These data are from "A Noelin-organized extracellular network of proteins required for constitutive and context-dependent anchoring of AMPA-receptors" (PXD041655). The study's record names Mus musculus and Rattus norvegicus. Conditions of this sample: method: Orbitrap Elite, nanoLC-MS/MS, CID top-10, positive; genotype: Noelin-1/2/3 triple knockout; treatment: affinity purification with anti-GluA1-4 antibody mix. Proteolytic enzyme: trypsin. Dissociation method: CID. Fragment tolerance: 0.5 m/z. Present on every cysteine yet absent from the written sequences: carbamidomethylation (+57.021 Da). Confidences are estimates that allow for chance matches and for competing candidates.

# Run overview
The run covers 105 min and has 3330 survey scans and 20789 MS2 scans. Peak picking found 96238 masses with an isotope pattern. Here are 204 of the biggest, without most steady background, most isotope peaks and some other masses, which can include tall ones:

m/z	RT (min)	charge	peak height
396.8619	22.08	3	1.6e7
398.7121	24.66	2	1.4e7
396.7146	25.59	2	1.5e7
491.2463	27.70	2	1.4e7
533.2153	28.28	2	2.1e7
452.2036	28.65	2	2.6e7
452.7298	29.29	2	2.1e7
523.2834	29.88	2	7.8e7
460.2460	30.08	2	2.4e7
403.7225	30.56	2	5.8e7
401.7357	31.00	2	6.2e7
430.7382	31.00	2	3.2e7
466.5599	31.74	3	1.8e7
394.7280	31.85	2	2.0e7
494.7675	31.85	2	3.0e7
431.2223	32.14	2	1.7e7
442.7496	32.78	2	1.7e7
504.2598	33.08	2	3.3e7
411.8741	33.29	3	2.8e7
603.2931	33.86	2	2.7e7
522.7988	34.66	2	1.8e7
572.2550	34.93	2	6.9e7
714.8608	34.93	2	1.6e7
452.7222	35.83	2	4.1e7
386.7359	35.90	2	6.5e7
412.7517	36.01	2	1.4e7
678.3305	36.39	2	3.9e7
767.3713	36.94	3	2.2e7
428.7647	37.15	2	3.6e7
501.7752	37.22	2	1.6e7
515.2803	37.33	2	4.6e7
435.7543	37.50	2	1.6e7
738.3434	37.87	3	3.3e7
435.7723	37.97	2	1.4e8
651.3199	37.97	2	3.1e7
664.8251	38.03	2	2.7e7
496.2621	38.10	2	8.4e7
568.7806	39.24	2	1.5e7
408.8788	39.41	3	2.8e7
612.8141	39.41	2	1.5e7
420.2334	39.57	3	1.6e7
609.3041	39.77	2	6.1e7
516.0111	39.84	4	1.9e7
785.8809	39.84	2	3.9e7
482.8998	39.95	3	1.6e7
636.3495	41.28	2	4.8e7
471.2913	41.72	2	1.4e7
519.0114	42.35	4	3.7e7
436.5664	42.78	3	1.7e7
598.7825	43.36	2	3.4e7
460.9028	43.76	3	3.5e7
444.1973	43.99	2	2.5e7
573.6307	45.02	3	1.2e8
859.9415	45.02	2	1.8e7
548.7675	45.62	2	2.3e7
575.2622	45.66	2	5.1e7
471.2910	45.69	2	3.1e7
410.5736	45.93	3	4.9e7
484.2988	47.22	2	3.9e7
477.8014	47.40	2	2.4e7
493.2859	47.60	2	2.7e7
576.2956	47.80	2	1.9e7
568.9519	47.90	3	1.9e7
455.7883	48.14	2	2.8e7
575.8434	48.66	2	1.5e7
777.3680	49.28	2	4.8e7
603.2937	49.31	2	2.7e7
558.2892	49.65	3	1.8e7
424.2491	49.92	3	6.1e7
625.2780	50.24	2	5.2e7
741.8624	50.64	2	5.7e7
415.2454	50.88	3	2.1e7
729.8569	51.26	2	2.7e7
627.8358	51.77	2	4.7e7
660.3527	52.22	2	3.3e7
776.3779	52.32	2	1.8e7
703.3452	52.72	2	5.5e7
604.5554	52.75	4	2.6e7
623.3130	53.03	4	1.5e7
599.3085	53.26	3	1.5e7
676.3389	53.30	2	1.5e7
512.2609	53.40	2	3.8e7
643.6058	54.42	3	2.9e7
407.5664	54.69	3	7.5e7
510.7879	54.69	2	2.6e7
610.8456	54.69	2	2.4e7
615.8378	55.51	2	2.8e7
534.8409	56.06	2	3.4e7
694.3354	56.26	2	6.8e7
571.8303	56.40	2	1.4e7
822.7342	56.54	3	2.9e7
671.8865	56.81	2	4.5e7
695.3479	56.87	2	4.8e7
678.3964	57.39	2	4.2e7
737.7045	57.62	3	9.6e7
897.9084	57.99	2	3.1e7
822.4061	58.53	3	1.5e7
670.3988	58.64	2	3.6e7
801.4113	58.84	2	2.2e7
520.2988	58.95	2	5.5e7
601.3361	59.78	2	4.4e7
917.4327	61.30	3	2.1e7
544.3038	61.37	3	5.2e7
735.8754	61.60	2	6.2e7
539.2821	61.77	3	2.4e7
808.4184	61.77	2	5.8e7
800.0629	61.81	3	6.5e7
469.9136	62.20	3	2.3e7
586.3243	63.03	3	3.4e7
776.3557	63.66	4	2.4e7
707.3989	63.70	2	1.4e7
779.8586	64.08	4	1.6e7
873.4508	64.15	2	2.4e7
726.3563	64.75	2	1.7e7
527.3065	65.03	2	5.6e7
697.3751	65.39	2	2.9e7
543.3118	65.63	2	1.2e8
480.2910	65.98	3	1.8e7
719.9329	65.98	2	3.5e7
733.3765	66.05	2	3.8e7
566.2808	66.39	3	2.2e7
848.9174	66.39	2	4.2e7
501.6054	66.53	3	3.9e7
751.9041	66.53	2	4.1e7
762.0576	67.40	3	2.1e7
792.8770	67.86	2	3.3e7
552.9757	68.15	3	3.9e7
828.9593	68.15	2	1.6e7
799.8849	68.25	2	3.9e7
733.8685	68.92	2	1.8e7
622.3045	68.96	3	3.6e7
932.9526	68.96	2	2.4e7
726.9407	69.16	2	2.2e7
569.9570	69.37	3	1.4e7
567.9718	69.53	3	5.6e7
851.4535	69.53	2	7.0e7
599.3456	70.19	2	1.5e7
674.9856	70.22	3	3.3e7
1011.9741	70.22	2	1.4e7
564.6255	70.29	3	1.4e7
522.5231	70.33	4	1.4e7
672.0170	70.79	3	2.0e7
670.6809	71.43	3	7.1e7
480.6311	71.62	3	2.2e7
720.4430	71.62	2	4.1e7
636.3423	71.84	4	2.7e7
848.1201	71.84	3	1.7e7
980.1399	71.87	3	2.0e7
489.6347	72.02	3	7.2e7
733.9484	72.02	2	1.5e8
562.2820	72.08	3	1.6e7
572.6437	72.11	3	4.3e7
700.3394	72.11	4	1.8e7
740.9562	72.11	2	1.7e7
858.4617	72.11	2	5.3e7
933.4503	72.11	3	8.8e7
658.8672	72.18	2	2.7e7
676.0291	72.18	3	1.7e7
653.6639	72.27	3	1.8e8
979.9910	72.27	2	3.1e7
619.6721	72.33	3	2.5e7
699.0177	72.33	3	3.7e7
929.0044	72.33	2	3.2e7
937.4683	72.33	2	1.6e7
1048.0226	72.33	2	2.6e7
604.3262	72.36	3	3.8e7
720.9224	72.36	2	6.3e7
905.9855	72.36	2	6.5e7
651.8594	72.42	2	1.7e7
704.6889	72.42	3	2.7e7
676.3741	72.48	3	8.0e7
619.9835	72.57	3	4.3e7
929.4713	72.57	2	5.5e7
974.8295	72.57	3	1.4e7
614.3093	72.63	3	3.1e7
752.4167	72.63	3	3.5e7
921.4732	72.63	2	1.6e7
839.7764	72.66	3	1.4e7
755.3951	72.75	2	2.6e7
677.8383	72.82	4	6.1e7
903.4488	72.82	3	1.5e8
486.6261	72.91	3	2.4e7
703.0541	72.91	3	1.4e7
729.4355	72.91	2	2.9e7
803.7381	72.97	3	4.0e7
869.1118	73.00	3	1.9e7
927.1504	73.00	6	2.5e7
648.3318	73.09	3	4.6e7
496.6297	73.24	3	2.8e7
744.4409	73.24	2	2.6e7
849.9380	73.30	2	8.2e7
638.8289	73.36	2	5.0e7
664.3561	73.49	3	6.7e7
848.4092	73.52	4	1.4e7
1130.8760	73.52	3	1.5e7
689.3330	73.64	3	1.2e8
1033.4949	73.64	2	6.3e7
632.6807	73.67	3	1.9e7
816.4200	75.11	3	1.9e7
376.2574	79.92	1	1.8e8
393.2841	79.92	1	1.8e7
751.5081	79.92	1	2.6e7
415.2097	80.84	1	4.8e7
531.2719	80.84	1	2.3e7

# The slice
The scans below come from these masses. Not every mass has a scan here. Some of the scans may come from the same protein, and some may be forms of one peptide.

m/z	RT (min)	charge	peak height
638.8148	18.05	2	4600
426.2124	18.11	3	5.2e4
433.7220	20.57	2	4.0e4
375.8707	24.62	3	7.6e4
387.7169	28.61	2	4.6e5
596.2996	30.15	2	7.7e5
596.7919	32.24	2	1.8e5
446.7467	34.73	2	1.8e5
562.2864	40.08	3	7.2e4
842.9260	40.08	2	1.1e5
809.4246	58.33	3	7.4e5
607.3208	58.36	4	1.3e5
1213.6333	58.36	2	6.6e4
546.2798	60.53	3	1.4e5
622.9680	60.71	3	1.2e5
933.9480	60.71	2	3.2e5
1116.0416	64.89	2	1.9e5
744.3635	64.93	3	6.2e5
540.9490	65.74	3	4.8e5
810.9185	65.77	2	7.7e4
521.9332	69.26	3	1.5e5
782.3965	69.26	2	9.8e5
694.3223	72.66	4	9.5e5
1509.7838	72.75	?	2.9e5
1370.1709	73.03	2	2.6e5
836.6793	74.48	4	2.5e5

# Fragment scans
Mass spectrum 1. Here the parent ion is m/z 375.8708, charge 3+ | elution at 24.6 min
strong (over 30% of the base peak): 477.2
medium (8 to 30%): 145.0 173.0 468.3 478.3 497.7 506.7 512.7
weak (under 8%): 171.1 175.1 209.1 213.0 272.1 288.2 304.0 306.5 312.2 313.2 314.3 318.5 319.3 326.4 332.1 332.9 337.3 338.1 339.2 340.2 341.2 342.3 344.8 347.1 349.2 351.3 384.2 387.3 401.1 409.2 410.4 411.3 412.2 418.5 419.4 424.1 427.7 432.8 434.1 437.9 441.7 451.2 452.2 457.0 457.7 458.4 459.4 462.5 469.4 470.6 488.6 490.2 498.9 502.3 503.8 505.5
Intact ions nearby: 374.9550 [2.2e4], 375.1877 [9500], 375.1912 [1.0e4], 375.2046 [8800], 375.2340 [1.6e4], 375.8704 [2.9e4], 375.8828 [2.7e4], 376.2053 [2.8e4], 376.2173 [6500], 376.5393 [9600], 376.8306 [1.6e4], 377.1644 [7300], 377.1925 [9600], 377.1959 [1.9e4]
What each peak is:
* 175.1 = y1 +R
* 502.3 = y4 +TIL
* 441.7 = y7++ +DHQ
* 477.2 = y8++ +A
* 512.7 = y9++ +A
* 173.0 = b2 +TA
* 145.0 = a2
Top hit: TAADHQTILR (very high)
Protein: Potassium channel subfamily T member 1 (Kcnt1, Q6ZPR4)

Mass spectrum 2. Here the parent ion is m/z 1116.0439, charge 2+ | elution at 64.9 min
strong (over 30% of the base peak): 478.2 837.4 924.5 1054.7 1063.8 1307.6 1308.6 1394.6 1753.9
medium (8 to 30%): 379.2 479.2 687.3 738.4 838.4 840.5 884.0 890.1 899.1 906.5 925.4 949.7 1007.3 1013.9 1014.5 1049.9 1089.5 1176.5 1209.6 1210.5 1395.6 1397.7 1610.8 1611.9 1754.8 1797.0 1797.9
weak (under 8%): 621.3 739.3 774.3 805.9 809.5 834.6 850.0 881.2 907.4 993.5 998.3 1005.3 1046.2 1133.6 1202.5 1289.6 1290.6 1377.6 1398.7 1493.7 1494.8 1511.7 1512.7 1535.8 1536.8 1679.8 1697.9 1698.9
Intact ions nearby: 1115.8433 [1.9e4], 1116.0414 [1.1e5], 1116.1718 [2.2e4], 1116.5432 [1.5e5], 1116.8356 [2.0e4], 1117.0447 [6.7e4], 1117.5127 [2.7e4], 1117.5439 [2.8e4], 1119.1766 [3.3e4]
What each peak is:
* 621.3 = y6
* 834.6 = y8 +NV
* 1210.5 = y12
* 1307.6 = y13 +P
* 1394.6 = y14 +S
* 1753.9 = y17 +PYV
* 379.2 = b4
* 478.2 = b5 +V
* 738.4 = b7 +PY
* 837.4 = b8 +V
* 924.5 = b9 +S
* 1209.6 = b12 +PGM
* 1397.7 = b14 +GM
* 1511.7 = b15 +N
* 1610.8 = b16 +V
* 805.9 = b16++
* 1697.9 = b17 +S
* 1797.0 = b18 +V
* 899.1 = b18++
* 949.7 = b19++ +T
* 1063.8 = b21++ +DL
* 1289.6 = y13-H2O
* 1377.6 = y14-NH3
* 906.5 = b9-H2O
* 1679.8 = b17-H2O
* 840.5 = b17-H2O++
* 890.1 = b18-H2O++
* 809.5 = a8
* 993.5 = a10
* 479.2 = b5 M+1
* 739.3 = b7 M+1
* 838.4 = b8 M+1
* 907.4 = b9-H2O M+1
* 925.4 = b9 M+1
* 1308.6 = y13 M+1
* 1395.6 = y14 M+1
* 1398.7 = b14 M+1
* 1512.7 = b15 M+1
* 1611.9 = b16 M+1
* 1698.9 = b17 M+1
* 1754.8 = y17 M+1
* 1797.9 = b18 M+1
Top hit: AVHAVPYVSPGMGMNVSVTDLS (very high)
Protein: Isoform 3 of Glutamate receptor 2 (Gria2, P23819-3) (or a close relative)

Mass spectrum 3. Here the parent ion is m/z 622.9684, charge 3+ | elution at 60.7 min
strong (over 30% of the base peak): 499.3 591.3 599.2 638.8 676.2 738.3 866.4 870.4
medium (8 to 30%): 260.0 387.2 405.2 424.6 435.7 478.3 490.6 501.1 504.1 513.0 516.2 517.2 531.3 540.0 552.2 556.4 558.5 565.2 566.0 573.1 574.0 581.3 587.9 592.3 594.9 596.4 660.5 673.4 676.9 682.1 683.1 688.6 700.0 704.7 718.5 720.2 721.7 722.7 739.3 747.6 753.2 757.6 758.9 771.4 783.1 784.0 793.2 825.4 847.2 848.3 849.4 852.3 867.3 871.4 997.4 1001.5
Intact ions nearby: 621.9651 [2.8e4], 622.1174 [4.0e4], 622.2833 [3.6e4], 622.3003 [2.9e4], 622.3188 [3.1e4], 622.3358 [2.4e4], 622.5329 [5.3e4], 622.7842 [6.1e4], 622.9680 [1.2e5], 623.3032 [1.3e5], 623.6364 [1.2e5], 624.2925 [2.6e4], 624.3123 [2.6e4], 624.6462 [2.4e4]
What each peak is:
* 405.2 = y3 +EEK
* 591.3 = y5 +SV
* 738.3 = y6 +F
* 866.4 = y7 +Q
* 997.4 = y8 +M
* 499.3 = y8++
* 676.2 = y12++
* 387.2 = b3 +[Gln->pyro-Glu]-QKF
* 516.2 = b4 +E
* 771.4 = b7 +TPG
* 870.4 = b8 +V
* 435.7 = b8++
* 1001.5 = b9 +M
* 501.1 = b9++
* 565.2 = b10++ +Q
* 638.8 = b11++ +F
* 848.3 = y7-H2O
* 599.2 = b5-H2O
* 517.2 = b4 M+1
* 592.3 = y5 M+1
* 739.3 = y6 M+1
* 867.3 = y7 M+1
* 871.4 = b8 M+1
Top hit: [Gln->pyro-Glu]-QKFETPGVMQFSVEEK (very high)
Protein: 2-oxoglutarate dehydrogenase-like, mitochondrial (Ogdhl, B2RXT3)

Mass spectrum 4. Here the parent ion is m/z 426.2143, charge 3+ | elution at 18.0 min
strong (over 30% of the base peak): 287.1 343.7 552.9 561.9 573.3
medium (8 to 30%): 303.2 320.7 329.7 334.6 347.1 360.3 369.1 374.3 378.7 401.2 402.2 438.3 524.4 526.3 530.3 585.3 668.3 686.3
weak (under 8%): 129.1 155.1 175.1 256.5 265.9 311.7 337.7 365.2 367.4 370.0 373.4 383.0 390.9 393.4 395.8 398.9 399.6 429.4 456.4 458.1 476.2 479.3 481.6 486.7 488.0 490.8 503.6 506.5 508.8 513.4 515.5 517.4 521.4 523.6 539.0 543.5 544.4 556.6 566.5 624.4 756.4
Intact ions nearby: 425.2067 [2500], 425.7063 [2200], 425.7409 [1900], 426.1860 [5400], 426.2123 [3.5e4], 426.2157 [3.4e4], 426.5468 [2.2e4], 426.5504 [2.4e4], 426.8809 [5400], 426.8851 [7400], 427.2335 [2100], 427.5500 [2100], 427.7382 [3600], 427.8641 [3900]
What each peak is:
* 175.1 = y1 +R
* 303.2 = y2 +Q
* 402.2 = y3 +V
* 530.3 = y4 +Q
* 756.4 = y6 +PE
* 378.7 = y6++
* 490.8 = y8++ +HS
* 526.3 = y9++ +A
* 561.9 = y10++ +A
* 155.1 = b2 +GP
* 521.4 = b6
* 374.3 = b8++ +PE
* 438.3 = b9++ +Q
* 552.9 = y10-H2O++
Top hit: GPAAHSPEQVQR (high)
Protein: 2-oxoglutarate dehydrogenase-like, mitochondrial (Ogdhl, B2RXT3)

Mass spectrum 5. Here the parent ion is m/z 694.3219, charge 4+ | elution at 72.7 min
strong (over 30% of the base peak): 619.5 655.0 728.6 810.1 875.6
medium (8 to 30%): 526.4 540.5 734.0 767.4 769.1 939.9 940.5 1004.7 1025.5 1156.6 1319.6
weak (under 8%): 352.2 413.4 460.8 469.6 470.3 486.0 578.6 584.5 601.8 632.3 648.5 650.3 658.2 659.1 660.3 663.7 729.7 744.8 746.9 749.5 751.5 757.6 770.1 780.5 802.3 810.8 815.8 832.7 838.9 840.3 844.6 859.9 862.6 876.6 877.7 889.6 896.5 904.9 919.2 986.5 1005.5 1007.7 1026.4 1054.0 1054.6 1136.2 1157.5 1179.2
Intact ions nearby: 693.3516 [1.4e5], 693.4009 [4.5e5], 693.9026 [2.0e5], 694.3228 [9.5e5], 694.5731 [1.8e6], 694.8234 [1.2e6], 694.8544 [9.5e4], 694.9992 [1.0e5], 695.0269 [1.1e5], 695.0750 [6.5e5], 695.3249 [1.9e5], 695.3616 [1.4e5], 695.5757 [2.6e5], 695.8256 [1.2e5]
What each peak is:
* 470.3 = y4
* 526.4 = y9++
* 619.5 = y10++ +W
* 655.0 = y11++ +A
* 728.6 = y12++ +F
* 810.1 = y13++ +Y
* 540.5 = y13+++
* 875.6 = y14++ +M
* 939.9 = y15++ +E
* 1004.7 = y16++ +E
* 1054.0 = y17++ +V
* 1179.2 = y19++ +SY
* 767.4 = b8
* 896.5 = b9 +E
* 1025.5 = b10 +E
* 1156.6 = b11 +M
* 1319.6 = b12 +Y
* 660.3 = b12++
* 734.0 = b13++ +F
* 749.5 = b8-H2O
* 1026.4 = b10 M+1
* 1157.5 = b11 M+1
Top hit: SGVSSSYVEEMYFAWLENPQSVHK (very high)
Protein: 2-oxoglutarate dehydrogenase-like, mitochondrial (Ogdhl, B2RXT3)

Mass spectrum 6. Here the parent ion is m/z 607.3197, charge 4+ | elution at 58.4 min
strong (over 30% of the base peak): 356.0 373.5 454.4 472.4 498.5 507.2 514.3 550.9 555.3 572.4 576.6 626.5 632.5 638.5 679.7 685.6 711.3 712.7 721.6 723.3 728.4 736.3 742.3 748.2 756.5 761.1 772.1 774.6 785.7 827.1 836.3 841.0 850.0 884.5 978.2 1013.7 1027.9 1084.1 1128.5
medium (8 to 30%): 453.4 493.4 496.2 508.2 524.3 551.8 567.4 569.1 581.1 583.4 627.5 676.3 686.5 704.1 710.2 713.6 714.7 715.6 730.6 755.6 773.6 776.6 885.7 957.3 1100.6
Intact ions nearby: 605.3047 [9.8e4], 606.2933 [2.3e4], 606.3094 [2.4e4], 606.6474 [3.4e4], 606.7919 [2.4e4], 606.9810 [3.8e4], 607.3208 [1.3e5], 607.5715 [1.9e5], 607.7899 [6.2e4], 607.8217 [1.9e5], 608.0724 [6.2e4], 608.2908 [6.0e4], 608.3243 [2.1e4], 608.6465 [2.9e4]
What each peak is:
* 373.5 = y3 +IIK
* 472.4 = y4 +V
* 721.6 = y12++
* 772.1 = y13++ +T
* 836.3 = y14++ +Q
* 957.3 = y16++ +LE
* 638.5 = y16+++
* 1013.7 = y17++ +L
* 676.3 = y17+++
* 514.3 = b5
* 756.5 = b7 +LE
* 884.5 = b8 +Q
* 850.0 = b15++
* 978.2 = b17++ +QQ
* 1027.9 = b18++ +V
* 1084.1 = b19++ +I
* 454.4 = y4-H2O
* 583.4 = y5-NH3
* 496.2 = b5-H2O
* 776.6 = b14-H2O++
* 728.4 = y6 or b13++
* 785.7 = b14++ or y20+++
Top hit: ALDTLLEQTPKEDDEQQVIIK (very high)
Protein: DmX-like protein 2 (Dmxl2, Q8BPN8)

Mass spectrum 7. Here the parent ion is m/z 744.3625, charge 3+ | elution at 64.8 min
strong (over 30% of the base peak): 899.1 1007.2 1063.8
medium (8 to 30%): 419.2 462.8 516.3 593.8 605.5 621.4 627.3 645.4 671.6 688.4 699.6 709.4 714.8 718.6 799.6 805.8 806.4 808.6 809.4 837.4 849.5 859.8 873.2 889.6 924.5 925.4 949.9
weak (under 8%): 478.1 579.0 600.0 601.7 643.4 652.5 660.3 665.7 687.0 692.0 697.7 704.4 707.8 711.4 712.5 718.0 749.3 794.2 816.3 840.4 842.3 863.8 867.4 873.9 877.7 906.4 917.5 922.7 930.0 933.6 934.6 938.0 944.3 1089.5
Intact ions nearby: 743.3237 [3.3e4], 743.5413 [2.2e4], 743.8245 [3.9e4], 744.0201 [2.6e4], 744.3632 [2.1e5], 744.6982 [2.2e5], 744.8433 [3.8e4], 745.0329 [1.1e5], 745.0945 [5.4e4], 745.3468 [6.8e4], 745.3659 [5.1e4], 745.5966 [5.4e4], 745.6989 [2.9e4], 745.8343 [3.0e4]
Same neutral mass as scan 2, in a different charge state and at about the same time. Recurring here: scan 2's b5, b8, b9, b16++, b18++, b19++, b21++ and y6.
What each peak is:
* 621.4 = y6
* 478.1 = b5
* 837.4 = b8 +PYV
* 419.2 = b8++
* 924.5 = b9 +S
* 462.8 = b9++
* 605.5 = b12++ +PGM
* 699.6 = b14++ +GM
* 805.8 = b16++ +NV
* 849.5 = b17++ +S
* 899.1 = b18++ +V
* 949.9 = b19++ +T
* 1007.2 = b20++ +D
* 1063.8 = b21++ +L
* 516.3 = y5-H2O
* 906.4 = b9-H2O
* 925.4 = b9 M+1
Top hit: AVHAVPYVSPGMGMNVSVTDLS (very high)
Protein: Isoform 3 of Glutamate receptor 2 (Gria2, P23819-3) (or a close relative)

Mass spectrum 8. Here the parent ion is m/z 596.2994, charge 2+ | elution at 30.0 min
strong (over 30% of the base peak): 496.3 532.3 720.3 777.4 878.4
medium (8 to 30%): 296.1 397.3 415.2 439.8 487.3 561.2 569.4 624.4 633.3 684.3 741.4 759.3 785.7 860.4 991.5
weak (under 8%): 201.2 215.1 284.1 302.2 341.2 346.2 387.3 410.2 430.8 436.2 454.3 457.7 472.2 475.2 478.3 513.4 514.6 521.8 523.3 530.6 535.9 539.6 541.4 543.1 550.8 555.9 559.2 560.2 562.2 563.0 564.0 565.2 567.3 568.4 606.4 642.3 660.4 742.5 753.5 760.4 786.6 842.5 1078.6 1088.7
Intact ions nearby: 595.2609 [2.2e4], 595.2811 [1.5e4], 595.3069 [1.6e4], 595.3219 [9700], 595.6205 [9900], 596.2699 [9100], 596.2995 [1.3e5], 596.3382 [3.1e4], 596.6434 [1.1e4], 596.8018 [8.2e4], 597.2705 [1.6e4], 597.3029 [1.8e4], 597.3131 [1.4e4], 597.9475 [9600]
What each peak is:
* 346.2 = y3 +NGR
* 475.2 = y4 +E
* 532.3 = y5 +G
* 633.3 = y6 +T
* 720.3 = y7 +S
* 777.4 = y8 +G
* 878.4 = y9 +T
* 439.8 = y9++
* 991.5 = y10 +I
* 496.3 = y10++
* 1078.6 = y11 +S
* 201.2 = b2 +LS
* 415.2 = b4 +IT
* 472.2 = b5 +G
* 660.4 = b7 +ST
* 215.1 = y2-NH3
* 759.3 = y8-H2O
* 860.4 = y9-H2O
* 487.3 = y10-H2O++
* 296.1 = b3-H2O
* 397.3 = b4-H2O
* 454.3 = b5-H2O
* 642.3 = b7-H2O
* 387.3 = a4
Top hit: LSITGSTGENGR (very high)
Protein: Isoform 3 of Glutamate receptor 2 (Gria2, P23819-3) (or a close relative)

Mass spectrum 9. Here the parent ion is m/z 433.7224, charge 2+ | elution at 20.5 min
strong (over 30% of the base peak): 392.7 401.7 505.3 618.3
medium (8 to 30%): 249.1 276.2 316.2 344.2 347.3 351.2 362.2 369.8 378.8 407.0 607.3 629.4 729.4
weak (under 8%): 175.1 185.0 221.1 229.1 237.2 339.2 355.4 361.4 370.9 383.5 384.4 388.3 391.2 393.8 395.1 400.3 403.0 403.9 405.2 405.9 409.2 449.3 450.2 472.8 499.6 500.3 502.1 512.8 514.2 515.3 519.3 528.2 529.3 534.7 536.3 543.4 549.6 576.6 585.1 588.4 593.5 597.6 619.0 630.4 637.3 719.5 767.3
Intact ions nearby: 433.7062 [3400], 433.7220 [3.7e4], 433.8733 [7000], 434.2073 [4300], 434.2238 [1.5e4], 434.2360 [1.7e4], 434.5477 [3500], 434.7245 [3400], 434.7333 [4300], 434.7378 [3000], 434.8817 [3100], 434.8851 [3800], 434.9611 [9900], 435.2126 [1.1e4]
What each peak is:
* 175.1 = y1 +R
* 276.2 = y2 +T
* 347.3 = y3 +A
* 505.3 = y5 +SA
* 618.3 = y6 +L
* 719.5 = y7 +T
* 249.1 = b2 +M[Oxidation]T
* 362.2 = b3 +L
* 449.3 = b4 +S
* 400.3 = y4-H2O
* 351.2 = y7-H2O++
* 344.2 = b3-H2O
* 221.1 = a2
Top hit: M[Oxidation]TLSAATR (very high)
Protein: Isoform 3 of Glutamate receptor 2 (Gria2, P23819-3)

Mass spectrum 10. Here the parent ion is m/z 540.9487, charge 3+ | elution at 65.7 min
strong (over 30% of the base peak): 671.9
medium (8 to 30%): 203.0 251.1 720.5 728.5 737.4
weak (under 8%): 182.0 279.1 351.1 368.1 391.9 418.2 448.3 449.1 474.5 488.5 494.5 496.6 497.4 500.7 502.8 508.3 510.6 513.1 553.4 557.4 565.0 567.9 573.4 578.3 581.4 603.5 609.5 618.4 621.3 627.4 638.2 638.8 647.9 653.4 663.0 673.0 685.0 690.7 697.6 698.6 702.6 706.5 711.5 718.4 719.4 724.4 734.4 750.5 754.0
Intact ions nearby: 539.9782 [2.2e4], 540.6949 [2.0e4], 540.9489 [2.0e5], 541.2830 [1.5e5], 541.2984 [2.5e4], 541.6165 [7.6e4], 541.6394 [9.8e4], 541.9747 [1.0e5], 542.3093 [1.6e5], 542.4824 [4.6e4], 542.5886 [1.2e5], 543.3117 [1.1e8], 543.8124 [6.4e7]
What each peak is:
* 565.0 = y9++
* 621.3 = y10++ +L
* 671.9 = y11++ +T
* 448.3 = y11+++
* 737.4 = y12++ +M
* 279.1 = b2 +FM
* 627.4 = b11++
* 720.5 = b12++ +W
* 663.0 = y11-H2O++
* 728.5 = y12-H2O++
* 618.4 = b11-H2O++
* 711.5 = b12-H2O++
* 251.1 = a2
Top hit: FMTLLGHSRPIWY (very high)
Protein: 2-oxoglutarate dehydrogenase-like, mitochondrial (Ogdhl, B2RXT3)

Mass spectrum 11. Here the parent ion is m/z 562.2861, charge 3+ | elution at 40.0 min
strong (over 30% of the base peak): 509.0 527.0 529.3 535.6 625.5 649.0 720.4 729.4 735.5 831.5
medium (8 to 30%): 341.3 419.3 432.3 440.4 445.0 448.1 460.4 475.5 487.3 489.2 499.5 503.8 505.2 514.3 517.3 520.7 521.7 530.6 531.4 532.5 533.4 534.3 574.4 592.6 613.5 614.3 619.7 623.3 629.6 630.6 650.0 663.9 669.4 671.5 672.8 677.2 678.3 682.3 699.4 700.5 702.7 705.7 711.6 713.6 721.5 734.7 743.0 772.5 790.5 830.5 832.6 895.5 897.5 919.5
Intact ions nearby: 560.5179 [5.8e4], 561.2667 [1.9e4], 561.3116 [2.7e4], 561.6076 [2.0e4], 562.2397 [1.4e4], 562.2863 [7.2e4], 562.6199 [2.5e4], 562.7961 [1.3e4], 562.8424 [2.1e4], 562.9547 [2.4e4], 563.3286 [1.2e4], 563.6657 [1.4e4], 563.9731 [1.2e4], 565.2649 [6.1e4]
What each peak is:
* 487.3 = y4
* 574.4 = y5 +S
* 790.5 = y7 +SE
* 919.5 = y8 +E
* 460.4 = y8++
* 509.0 = y9++ +P
* 623.3 = y11++ +QT
* 672.8 = y12++ +V
* 729.4 = y13++ +L
* 341.3 = b3 +NIL
* 440.4 = b4 +V
* 669.4 = b6 +QT
* 895.5 = b8 +PE
Top hit: NILVQTPESESPQSR (very high)
Protein: E3 ubiquitin-protein ligase TRIM9 (Trim9, Q8C7M3)

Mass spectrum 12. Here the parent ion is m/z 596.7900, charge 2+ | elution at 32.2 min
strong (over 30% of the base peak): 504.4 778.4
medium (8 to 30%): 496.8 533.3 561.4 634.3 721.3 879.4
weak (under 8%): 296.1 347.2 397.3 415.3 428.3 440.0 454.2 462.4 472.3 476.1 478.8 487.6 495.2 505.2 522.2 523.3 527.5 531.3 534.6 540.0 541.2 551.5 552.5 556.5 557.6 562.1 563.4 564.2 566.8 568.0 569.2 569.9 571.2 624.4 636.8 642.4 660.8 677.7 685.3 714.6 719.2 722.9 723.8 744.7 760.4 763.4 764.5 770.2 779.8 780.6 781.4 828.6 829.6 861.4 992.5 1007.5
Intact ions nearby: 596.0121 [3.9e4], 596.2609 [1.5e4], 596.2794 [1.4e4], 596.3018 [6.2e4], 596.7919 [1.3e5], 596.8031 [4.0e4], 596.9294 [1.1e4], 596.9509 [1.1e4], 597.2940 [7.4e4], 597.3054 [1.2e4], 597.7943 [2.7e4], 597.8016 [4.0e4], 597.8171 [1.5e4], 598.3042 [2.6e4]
Against scan 8, the neutral mass is about 0.98 Da heavier. Shared peaks include scan 8's b4, b5 and y10++.
What each peak is:
* 347.2 = y3 +N[Deamidated]GR
* 533.3 = y5 +GE
* 634.3 = y6 +T
* 721.3 = y7 +S
* 778.4 = y8 +G
* 879.4 = y9 +T
* 992.5 = y10 +I
* 496.8 = y10++
* 415.3 = b4
* 472.3 = b5 +G
* 760.4 = y8-H2O
* 861.4 = y9-H2O
* 296.1 = b3-H2O
* 397.3 = b4-H2O
* 454.2 = b5-H2O
* 642.4 = b7-H2O
Top hit: LSITGSTGEN[Deamidated]GR (high)
Protein: Isoform 3 of Glutamate receptor 2 (Gria2, P23819-3) (or a close relative)

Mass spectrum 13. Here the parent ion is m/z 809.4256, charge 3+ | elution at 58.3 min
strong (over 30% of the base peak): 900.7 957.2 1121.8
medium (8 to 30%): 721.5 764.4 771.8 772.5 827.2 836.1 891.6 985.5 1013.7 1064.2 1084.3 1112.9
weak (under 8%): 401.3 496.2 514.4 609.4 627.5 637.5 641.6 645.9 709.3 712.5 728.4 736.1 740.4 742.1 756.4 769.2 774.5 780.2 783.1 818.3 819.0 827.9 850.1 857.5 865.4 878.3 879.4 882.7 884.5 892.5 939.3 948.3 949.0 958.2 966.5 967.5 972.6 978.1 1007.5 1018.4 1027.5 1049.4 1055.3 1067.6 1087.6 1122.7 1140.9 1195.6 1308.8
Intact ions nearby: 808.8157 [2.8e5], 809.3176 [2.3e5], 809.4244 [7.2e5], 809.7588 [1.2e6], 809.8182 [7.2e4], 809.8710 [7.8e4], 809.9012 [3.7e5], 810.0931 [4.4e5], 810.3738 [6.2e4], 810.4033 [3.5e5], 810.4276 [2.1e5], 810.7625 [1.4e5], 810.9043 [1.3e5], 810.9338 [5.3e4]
Same neutral mass as scan 6, at another charge and at about the same time. The peaks in common include scan 6's b17++, b18++, b19++, y12++, y13++, y14++, y16++ and y17++.
What each peak is:
* 857.5 = y7
* 972.6 = y8 +D
* 1087.6 = y9 +D
* 721.5 = y12++ +PKE
* 771.8 = y13++ +T
* 836.1 = y14++ +Q
* 900.7 = y15++ +E
* 957.2 = y16++ +L
* 1013.7 = y17++ +L
* 1064.2 = y18++ +T
* 1121.8 = y19++ +D
* 401.3 = b4
* 514.4 = b5 +L
* 627.5 = b6 +L
* 756.4 = b7 +E
* 884.5 = b8 +Q
* 985.5 = b9 +T
* 850.1 = b15++
* 978.1 = b17++ +QQ
* 1027.5 = b18++ +V
* 1084.3 = b19++ +I
* 1140.9 = b20++ +I
* 827.2 = y14-H2O++
* 891.6 = y15-H2O++
* 1112.9 = y19-H2O++
Top hit: ALDTLLEQTPKEDDEQQVIIK (very high)
Protein: DmX-like protein 2 (Dmxl2, Q8BPN8)

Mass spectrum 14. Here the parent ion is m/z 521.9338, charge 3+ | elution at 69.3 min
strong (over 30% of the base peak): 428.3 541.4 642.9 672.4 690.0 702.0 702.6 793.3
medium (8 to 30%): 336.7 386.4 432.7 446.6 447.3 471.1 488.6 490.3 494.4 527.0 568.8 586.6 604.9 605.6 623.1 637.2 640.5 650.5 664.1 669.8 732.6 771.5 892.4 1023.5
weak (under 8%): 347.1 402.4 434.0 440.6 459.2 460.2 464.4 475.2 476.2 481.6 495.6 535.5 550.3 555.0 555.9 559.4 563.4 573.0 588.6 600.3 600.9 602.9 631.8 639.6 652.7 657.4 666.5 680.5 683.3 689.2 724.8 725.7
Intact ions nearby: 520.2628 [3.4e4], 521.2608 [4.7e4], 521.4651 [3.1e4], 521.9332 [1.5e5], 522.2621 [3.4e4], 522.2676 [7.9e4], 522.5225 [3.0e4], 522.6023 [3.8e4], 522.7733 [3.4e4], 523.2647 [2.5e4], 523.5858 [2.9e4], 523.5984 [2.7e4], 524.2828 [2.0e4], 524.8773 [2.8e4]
What each peak is:
* 428.3 = y4
* 541.4 = y5 +I
* 672.4 = y6 +M
* 336.7 = y6++
* 771.5 = y7 +V
* 386.4 = y7++
* 559.4 = y10++ +GCE
* 680.5 = y12++ +LE
* 447.3 = b4
* 793.3 = b7 +GCE
* 892.4 = b8 +V
* 446.6 = b8++
* 1023.5 = b9 +M
* 568.8 = b10++ +I
Top hit: FGLEGCEVMIPALK (very high)
Protein: 2-oxoglutarate dehydrogenase-like, mitochondrial (Ogdhl, B2RXT3)

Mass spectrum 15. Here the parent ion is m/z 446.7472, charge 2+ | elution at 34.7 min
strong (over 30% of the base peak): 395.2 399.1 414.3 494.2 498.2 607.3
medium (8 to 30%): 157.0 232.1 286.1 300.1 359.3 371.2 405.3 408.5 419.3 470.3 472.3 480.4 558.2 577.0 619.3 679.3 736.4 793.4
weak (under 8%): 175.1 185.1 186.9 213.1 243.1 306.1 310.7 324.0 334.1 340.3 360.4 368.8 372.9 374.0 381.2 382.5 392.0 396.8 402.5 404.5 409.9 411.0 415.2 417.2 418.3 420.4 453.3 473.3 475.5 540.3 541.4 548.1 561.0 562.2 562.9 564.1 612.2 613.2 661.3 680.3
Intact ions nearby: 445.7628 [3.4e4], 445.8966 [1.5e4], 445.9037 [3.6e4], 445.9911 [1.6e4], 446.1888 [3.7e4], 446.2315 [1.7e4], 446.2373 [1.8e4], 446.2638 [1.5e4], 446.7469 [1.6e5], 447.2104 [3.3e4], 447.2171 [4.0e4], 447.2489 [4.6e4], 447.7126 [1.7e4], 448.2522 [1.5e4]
What each peak is:
* 175.1 = y1 +R
* 232.1 = y2 +G
* 494.2 = y4 +YV
* 607.3 = y5 +L
* 186.9 = b2 +EG
* 286.1 = b3 +V
* 399.1 = b4 +L
* 562.2 = b5 +Y
* 661.3 = b6 +V
* 157.0 = y1-H2O
* 381.2 = b4-H2O
* 371.2 = a4
Top hit: EGVLYVGR (high); or EGVLVYGR (very low)
The order of two neighbouring residues is in doubt.
Protein: Isoform Syn3 of Alpha-synuclein (Snca, P37377-3, Rattus norvegicus)

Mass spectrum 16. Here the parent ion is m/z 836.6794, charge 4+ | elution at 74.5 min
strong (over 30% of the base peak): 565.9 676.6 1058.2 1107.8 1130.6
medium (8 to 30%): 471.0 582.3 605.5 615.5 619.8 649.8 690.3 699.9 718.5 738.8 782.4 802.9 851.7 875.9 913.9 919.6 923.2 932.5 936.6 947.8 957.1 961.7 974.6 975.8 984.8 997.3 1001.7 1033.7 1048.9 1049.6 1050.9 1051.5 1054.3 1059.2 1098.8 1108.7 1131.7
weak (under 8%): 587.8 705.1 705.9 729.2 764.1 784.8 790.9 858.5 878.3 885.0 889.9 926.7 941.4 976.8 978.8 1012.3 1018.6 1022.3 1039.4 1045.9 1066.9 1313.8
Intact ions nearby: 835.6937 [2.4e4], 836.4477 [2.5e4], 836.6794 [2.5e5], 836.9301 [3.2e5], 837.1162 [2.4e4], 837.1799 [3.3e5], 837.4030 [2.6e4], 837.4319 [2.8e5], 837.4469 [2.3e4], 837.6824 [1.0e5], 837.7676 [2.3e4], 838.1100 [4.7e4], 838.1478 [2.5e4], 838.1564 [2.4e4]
What each peak is:
* 605.5 = y5
* 718.5 = y6 +I
* 1033.7 = y9 +SDL
* 1130.6 = y10 +P
* 565.9 = y10++
* 615.5 = y11++ +V
* 997.3 = y18++
* 1050.9 = y29+++
* 858.5 = b8
* 619.8 = b12++
* 676.6 = b13++ +L
* 941.4 = b18++
* 984.8 = b19++ +S
* 1058.2 = b20++ +F
* 1107.8 = b21++ +V
* 1313.8 = b25++
* 957.1 = b27+++ +IT[Formyl]
* 1051.5 = b10-NH3
* 975.8 = b19-H2O++
* 1098.8 = b21-H2O++
* 1131.7 = y10 M+1
Top hit: GHHVAQLDPLGILDADLDSFVPSDLIT[Formyl]TIDK (very low); or GHHVAQLDPLGILDADLDSFVPSDLITT[Formyl]IDK (very low)
Same sequence; the site is what is uncertain.
Protein: 2-oxoglutarate dehydrogenase-like, mitochondrial (Ogdhl, B2RXT3), if the peptide is right

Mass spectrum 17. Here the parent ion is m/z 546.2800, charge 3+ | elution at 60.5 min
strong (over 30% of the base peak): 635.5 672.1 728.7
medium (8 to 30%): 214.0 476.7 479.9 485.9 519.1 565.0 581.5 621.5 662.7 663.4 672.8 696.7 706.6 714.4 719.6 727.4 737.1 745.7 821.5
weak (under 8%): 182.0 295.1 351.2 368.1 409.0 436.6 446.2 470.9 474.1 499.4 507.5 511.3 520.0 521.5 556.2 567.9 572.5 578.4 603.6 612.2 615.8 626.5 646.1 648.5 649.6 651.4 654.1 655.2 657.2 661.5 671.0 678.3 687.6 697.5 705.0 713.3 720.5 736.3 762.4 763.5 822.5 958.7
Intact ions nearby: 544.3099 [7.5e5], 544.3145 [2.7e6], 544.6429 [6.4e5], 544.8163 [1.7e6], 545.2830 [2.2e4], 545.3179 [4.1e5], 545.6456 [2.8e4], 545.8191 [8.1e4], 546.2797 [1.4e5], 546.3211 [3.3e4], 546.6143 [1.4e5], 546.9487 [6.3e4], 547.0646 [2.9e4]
Against scan 10, the neutral mass is about 15.99 Da heavier. Recurring here: scan 10's y9++, y10++ and y11++. Shifted by that mass, divided by the ion's charge: scan 10's b2 to 295.1, b11++ to 635.5, b12++ to 728.7, y12++ to 745.7.
What each peak is:
* 182.0 = y1 +Y
* 578.4 = y4 +PIW
* 821.5 = y6 +SR
* 479.9 = y7++ +H
* 565.0 = y9++ +LG
* 621.5 = y10++ +L
* 672.1 = y11++ +T
* 745.7 = y12++ +M[Oxidation]
* 295.1 = b2 +FM[Oxidation]
* 635.5 = b11++
* 728.7 = b12++ +W
* 719.6 = b12-H2O++
* 822.5 = y6 M+1
Top hit: FM[Oxidation]TLLGHSRPIWY (very high)
Protein: 2-oxoglutarate dehydrogenase-like, mitochondrial (Ogdhl, B2RXT3)

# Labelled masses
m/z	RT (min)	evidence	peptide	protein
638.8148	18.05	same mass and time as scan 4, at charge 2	GPAAHSPEQVQR	Ogdhl
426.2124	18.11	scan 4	GPAAHSPEQVQR	Ogdhl
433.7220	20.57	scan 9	M[Oxidation]TLSAATR	Gria2
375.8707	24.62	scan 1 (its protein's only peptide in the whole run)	TAADHQTILR	Kcnt1 (rests on one peptide)
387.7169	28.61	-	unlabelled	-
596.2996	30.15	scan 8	LSITGSTGENGR	Gria2 (or a close relative)
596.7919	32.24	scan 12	LSITGSTGEN[Deamidated]GR	Gria2 (or a close relative)
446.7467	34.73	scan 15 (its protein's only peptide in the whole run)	EGVLYVGR	Snca (rests on one peptide)
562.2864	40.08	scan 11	NILVQTPESESPQSR	Trim9
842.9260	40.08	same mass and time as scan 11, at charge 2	NILVQTPESESPQSR	Trim9
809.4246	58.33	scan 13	ALDTLLEQTPKEDDEQQVIIK	Dmxl2
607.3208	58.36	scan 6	ALDTLLEQTPKEDDEQQVIIK	Dmxl2
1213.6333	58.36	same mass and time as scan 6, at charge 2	ALDTLLEQTPKEDDEQQVIIK	Dmxl2
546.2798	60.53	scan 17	FM[Oxidation]TLLGHSRPIWY	Ogdhl
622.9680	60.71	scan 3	[Gln->pyro-Glu]-QKFETPGVMQFSVEEK	Ogdhl
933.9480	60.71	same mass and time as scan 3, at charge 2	[Gln->pyro-Glu]-QKFETPGVMQFSVEEK	Ogdhl
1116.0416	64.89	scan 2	AVHAVPYVSPGMGMNVSVTDLS	Gria2 (or a close relative)
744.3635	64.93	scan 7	AVHAVPYVSPGMGMNVSVTDLS	Gria2 (or a close relative)
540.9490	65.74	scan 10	FMTLLGHSRPIWY	Ogdhl
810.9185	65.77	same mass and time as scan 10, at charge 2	FMTLLGHSRPIWY	Ogdhl
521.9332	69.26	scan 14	FGLEGCEVMIPALK	Ogdhl
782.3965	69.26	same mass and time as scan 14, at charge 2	FGLEGCEVMIPALK	Ogdhl
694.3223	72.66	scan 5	SGVSSSYVEEMYFAWLENPQSVHK	Ogdhl
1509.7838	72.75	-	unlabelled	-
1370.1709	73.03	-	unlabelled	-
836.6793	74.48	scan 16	GHHVAQLDPLGILDADLDSFVPSDLIT[Formyl]TIDK (only a guess)	Ogdhl, if the peptide is right

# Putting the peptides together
- Scans 2, 7, 8, 9 and 12: 3 peptides of Isoform 3 of Glutamate receptor 2 (Gria2, P23819-3). These scans cover residues 886-893, 898-909 and 918-939 of its 939 residues. 2 of the peptides could also come from a close relative.
- Scans 3, 4, 5, 10, 14 and 17: 5 peptides of 2-oxoglutarate dehydrogenase-like, mitochondrial (Ogdhl, B2RXT3). These scans cover residues 45-68, 223-238, 265-278, 875-886 and 959-971 of its 1010 residues. Scan 16 may belong here too.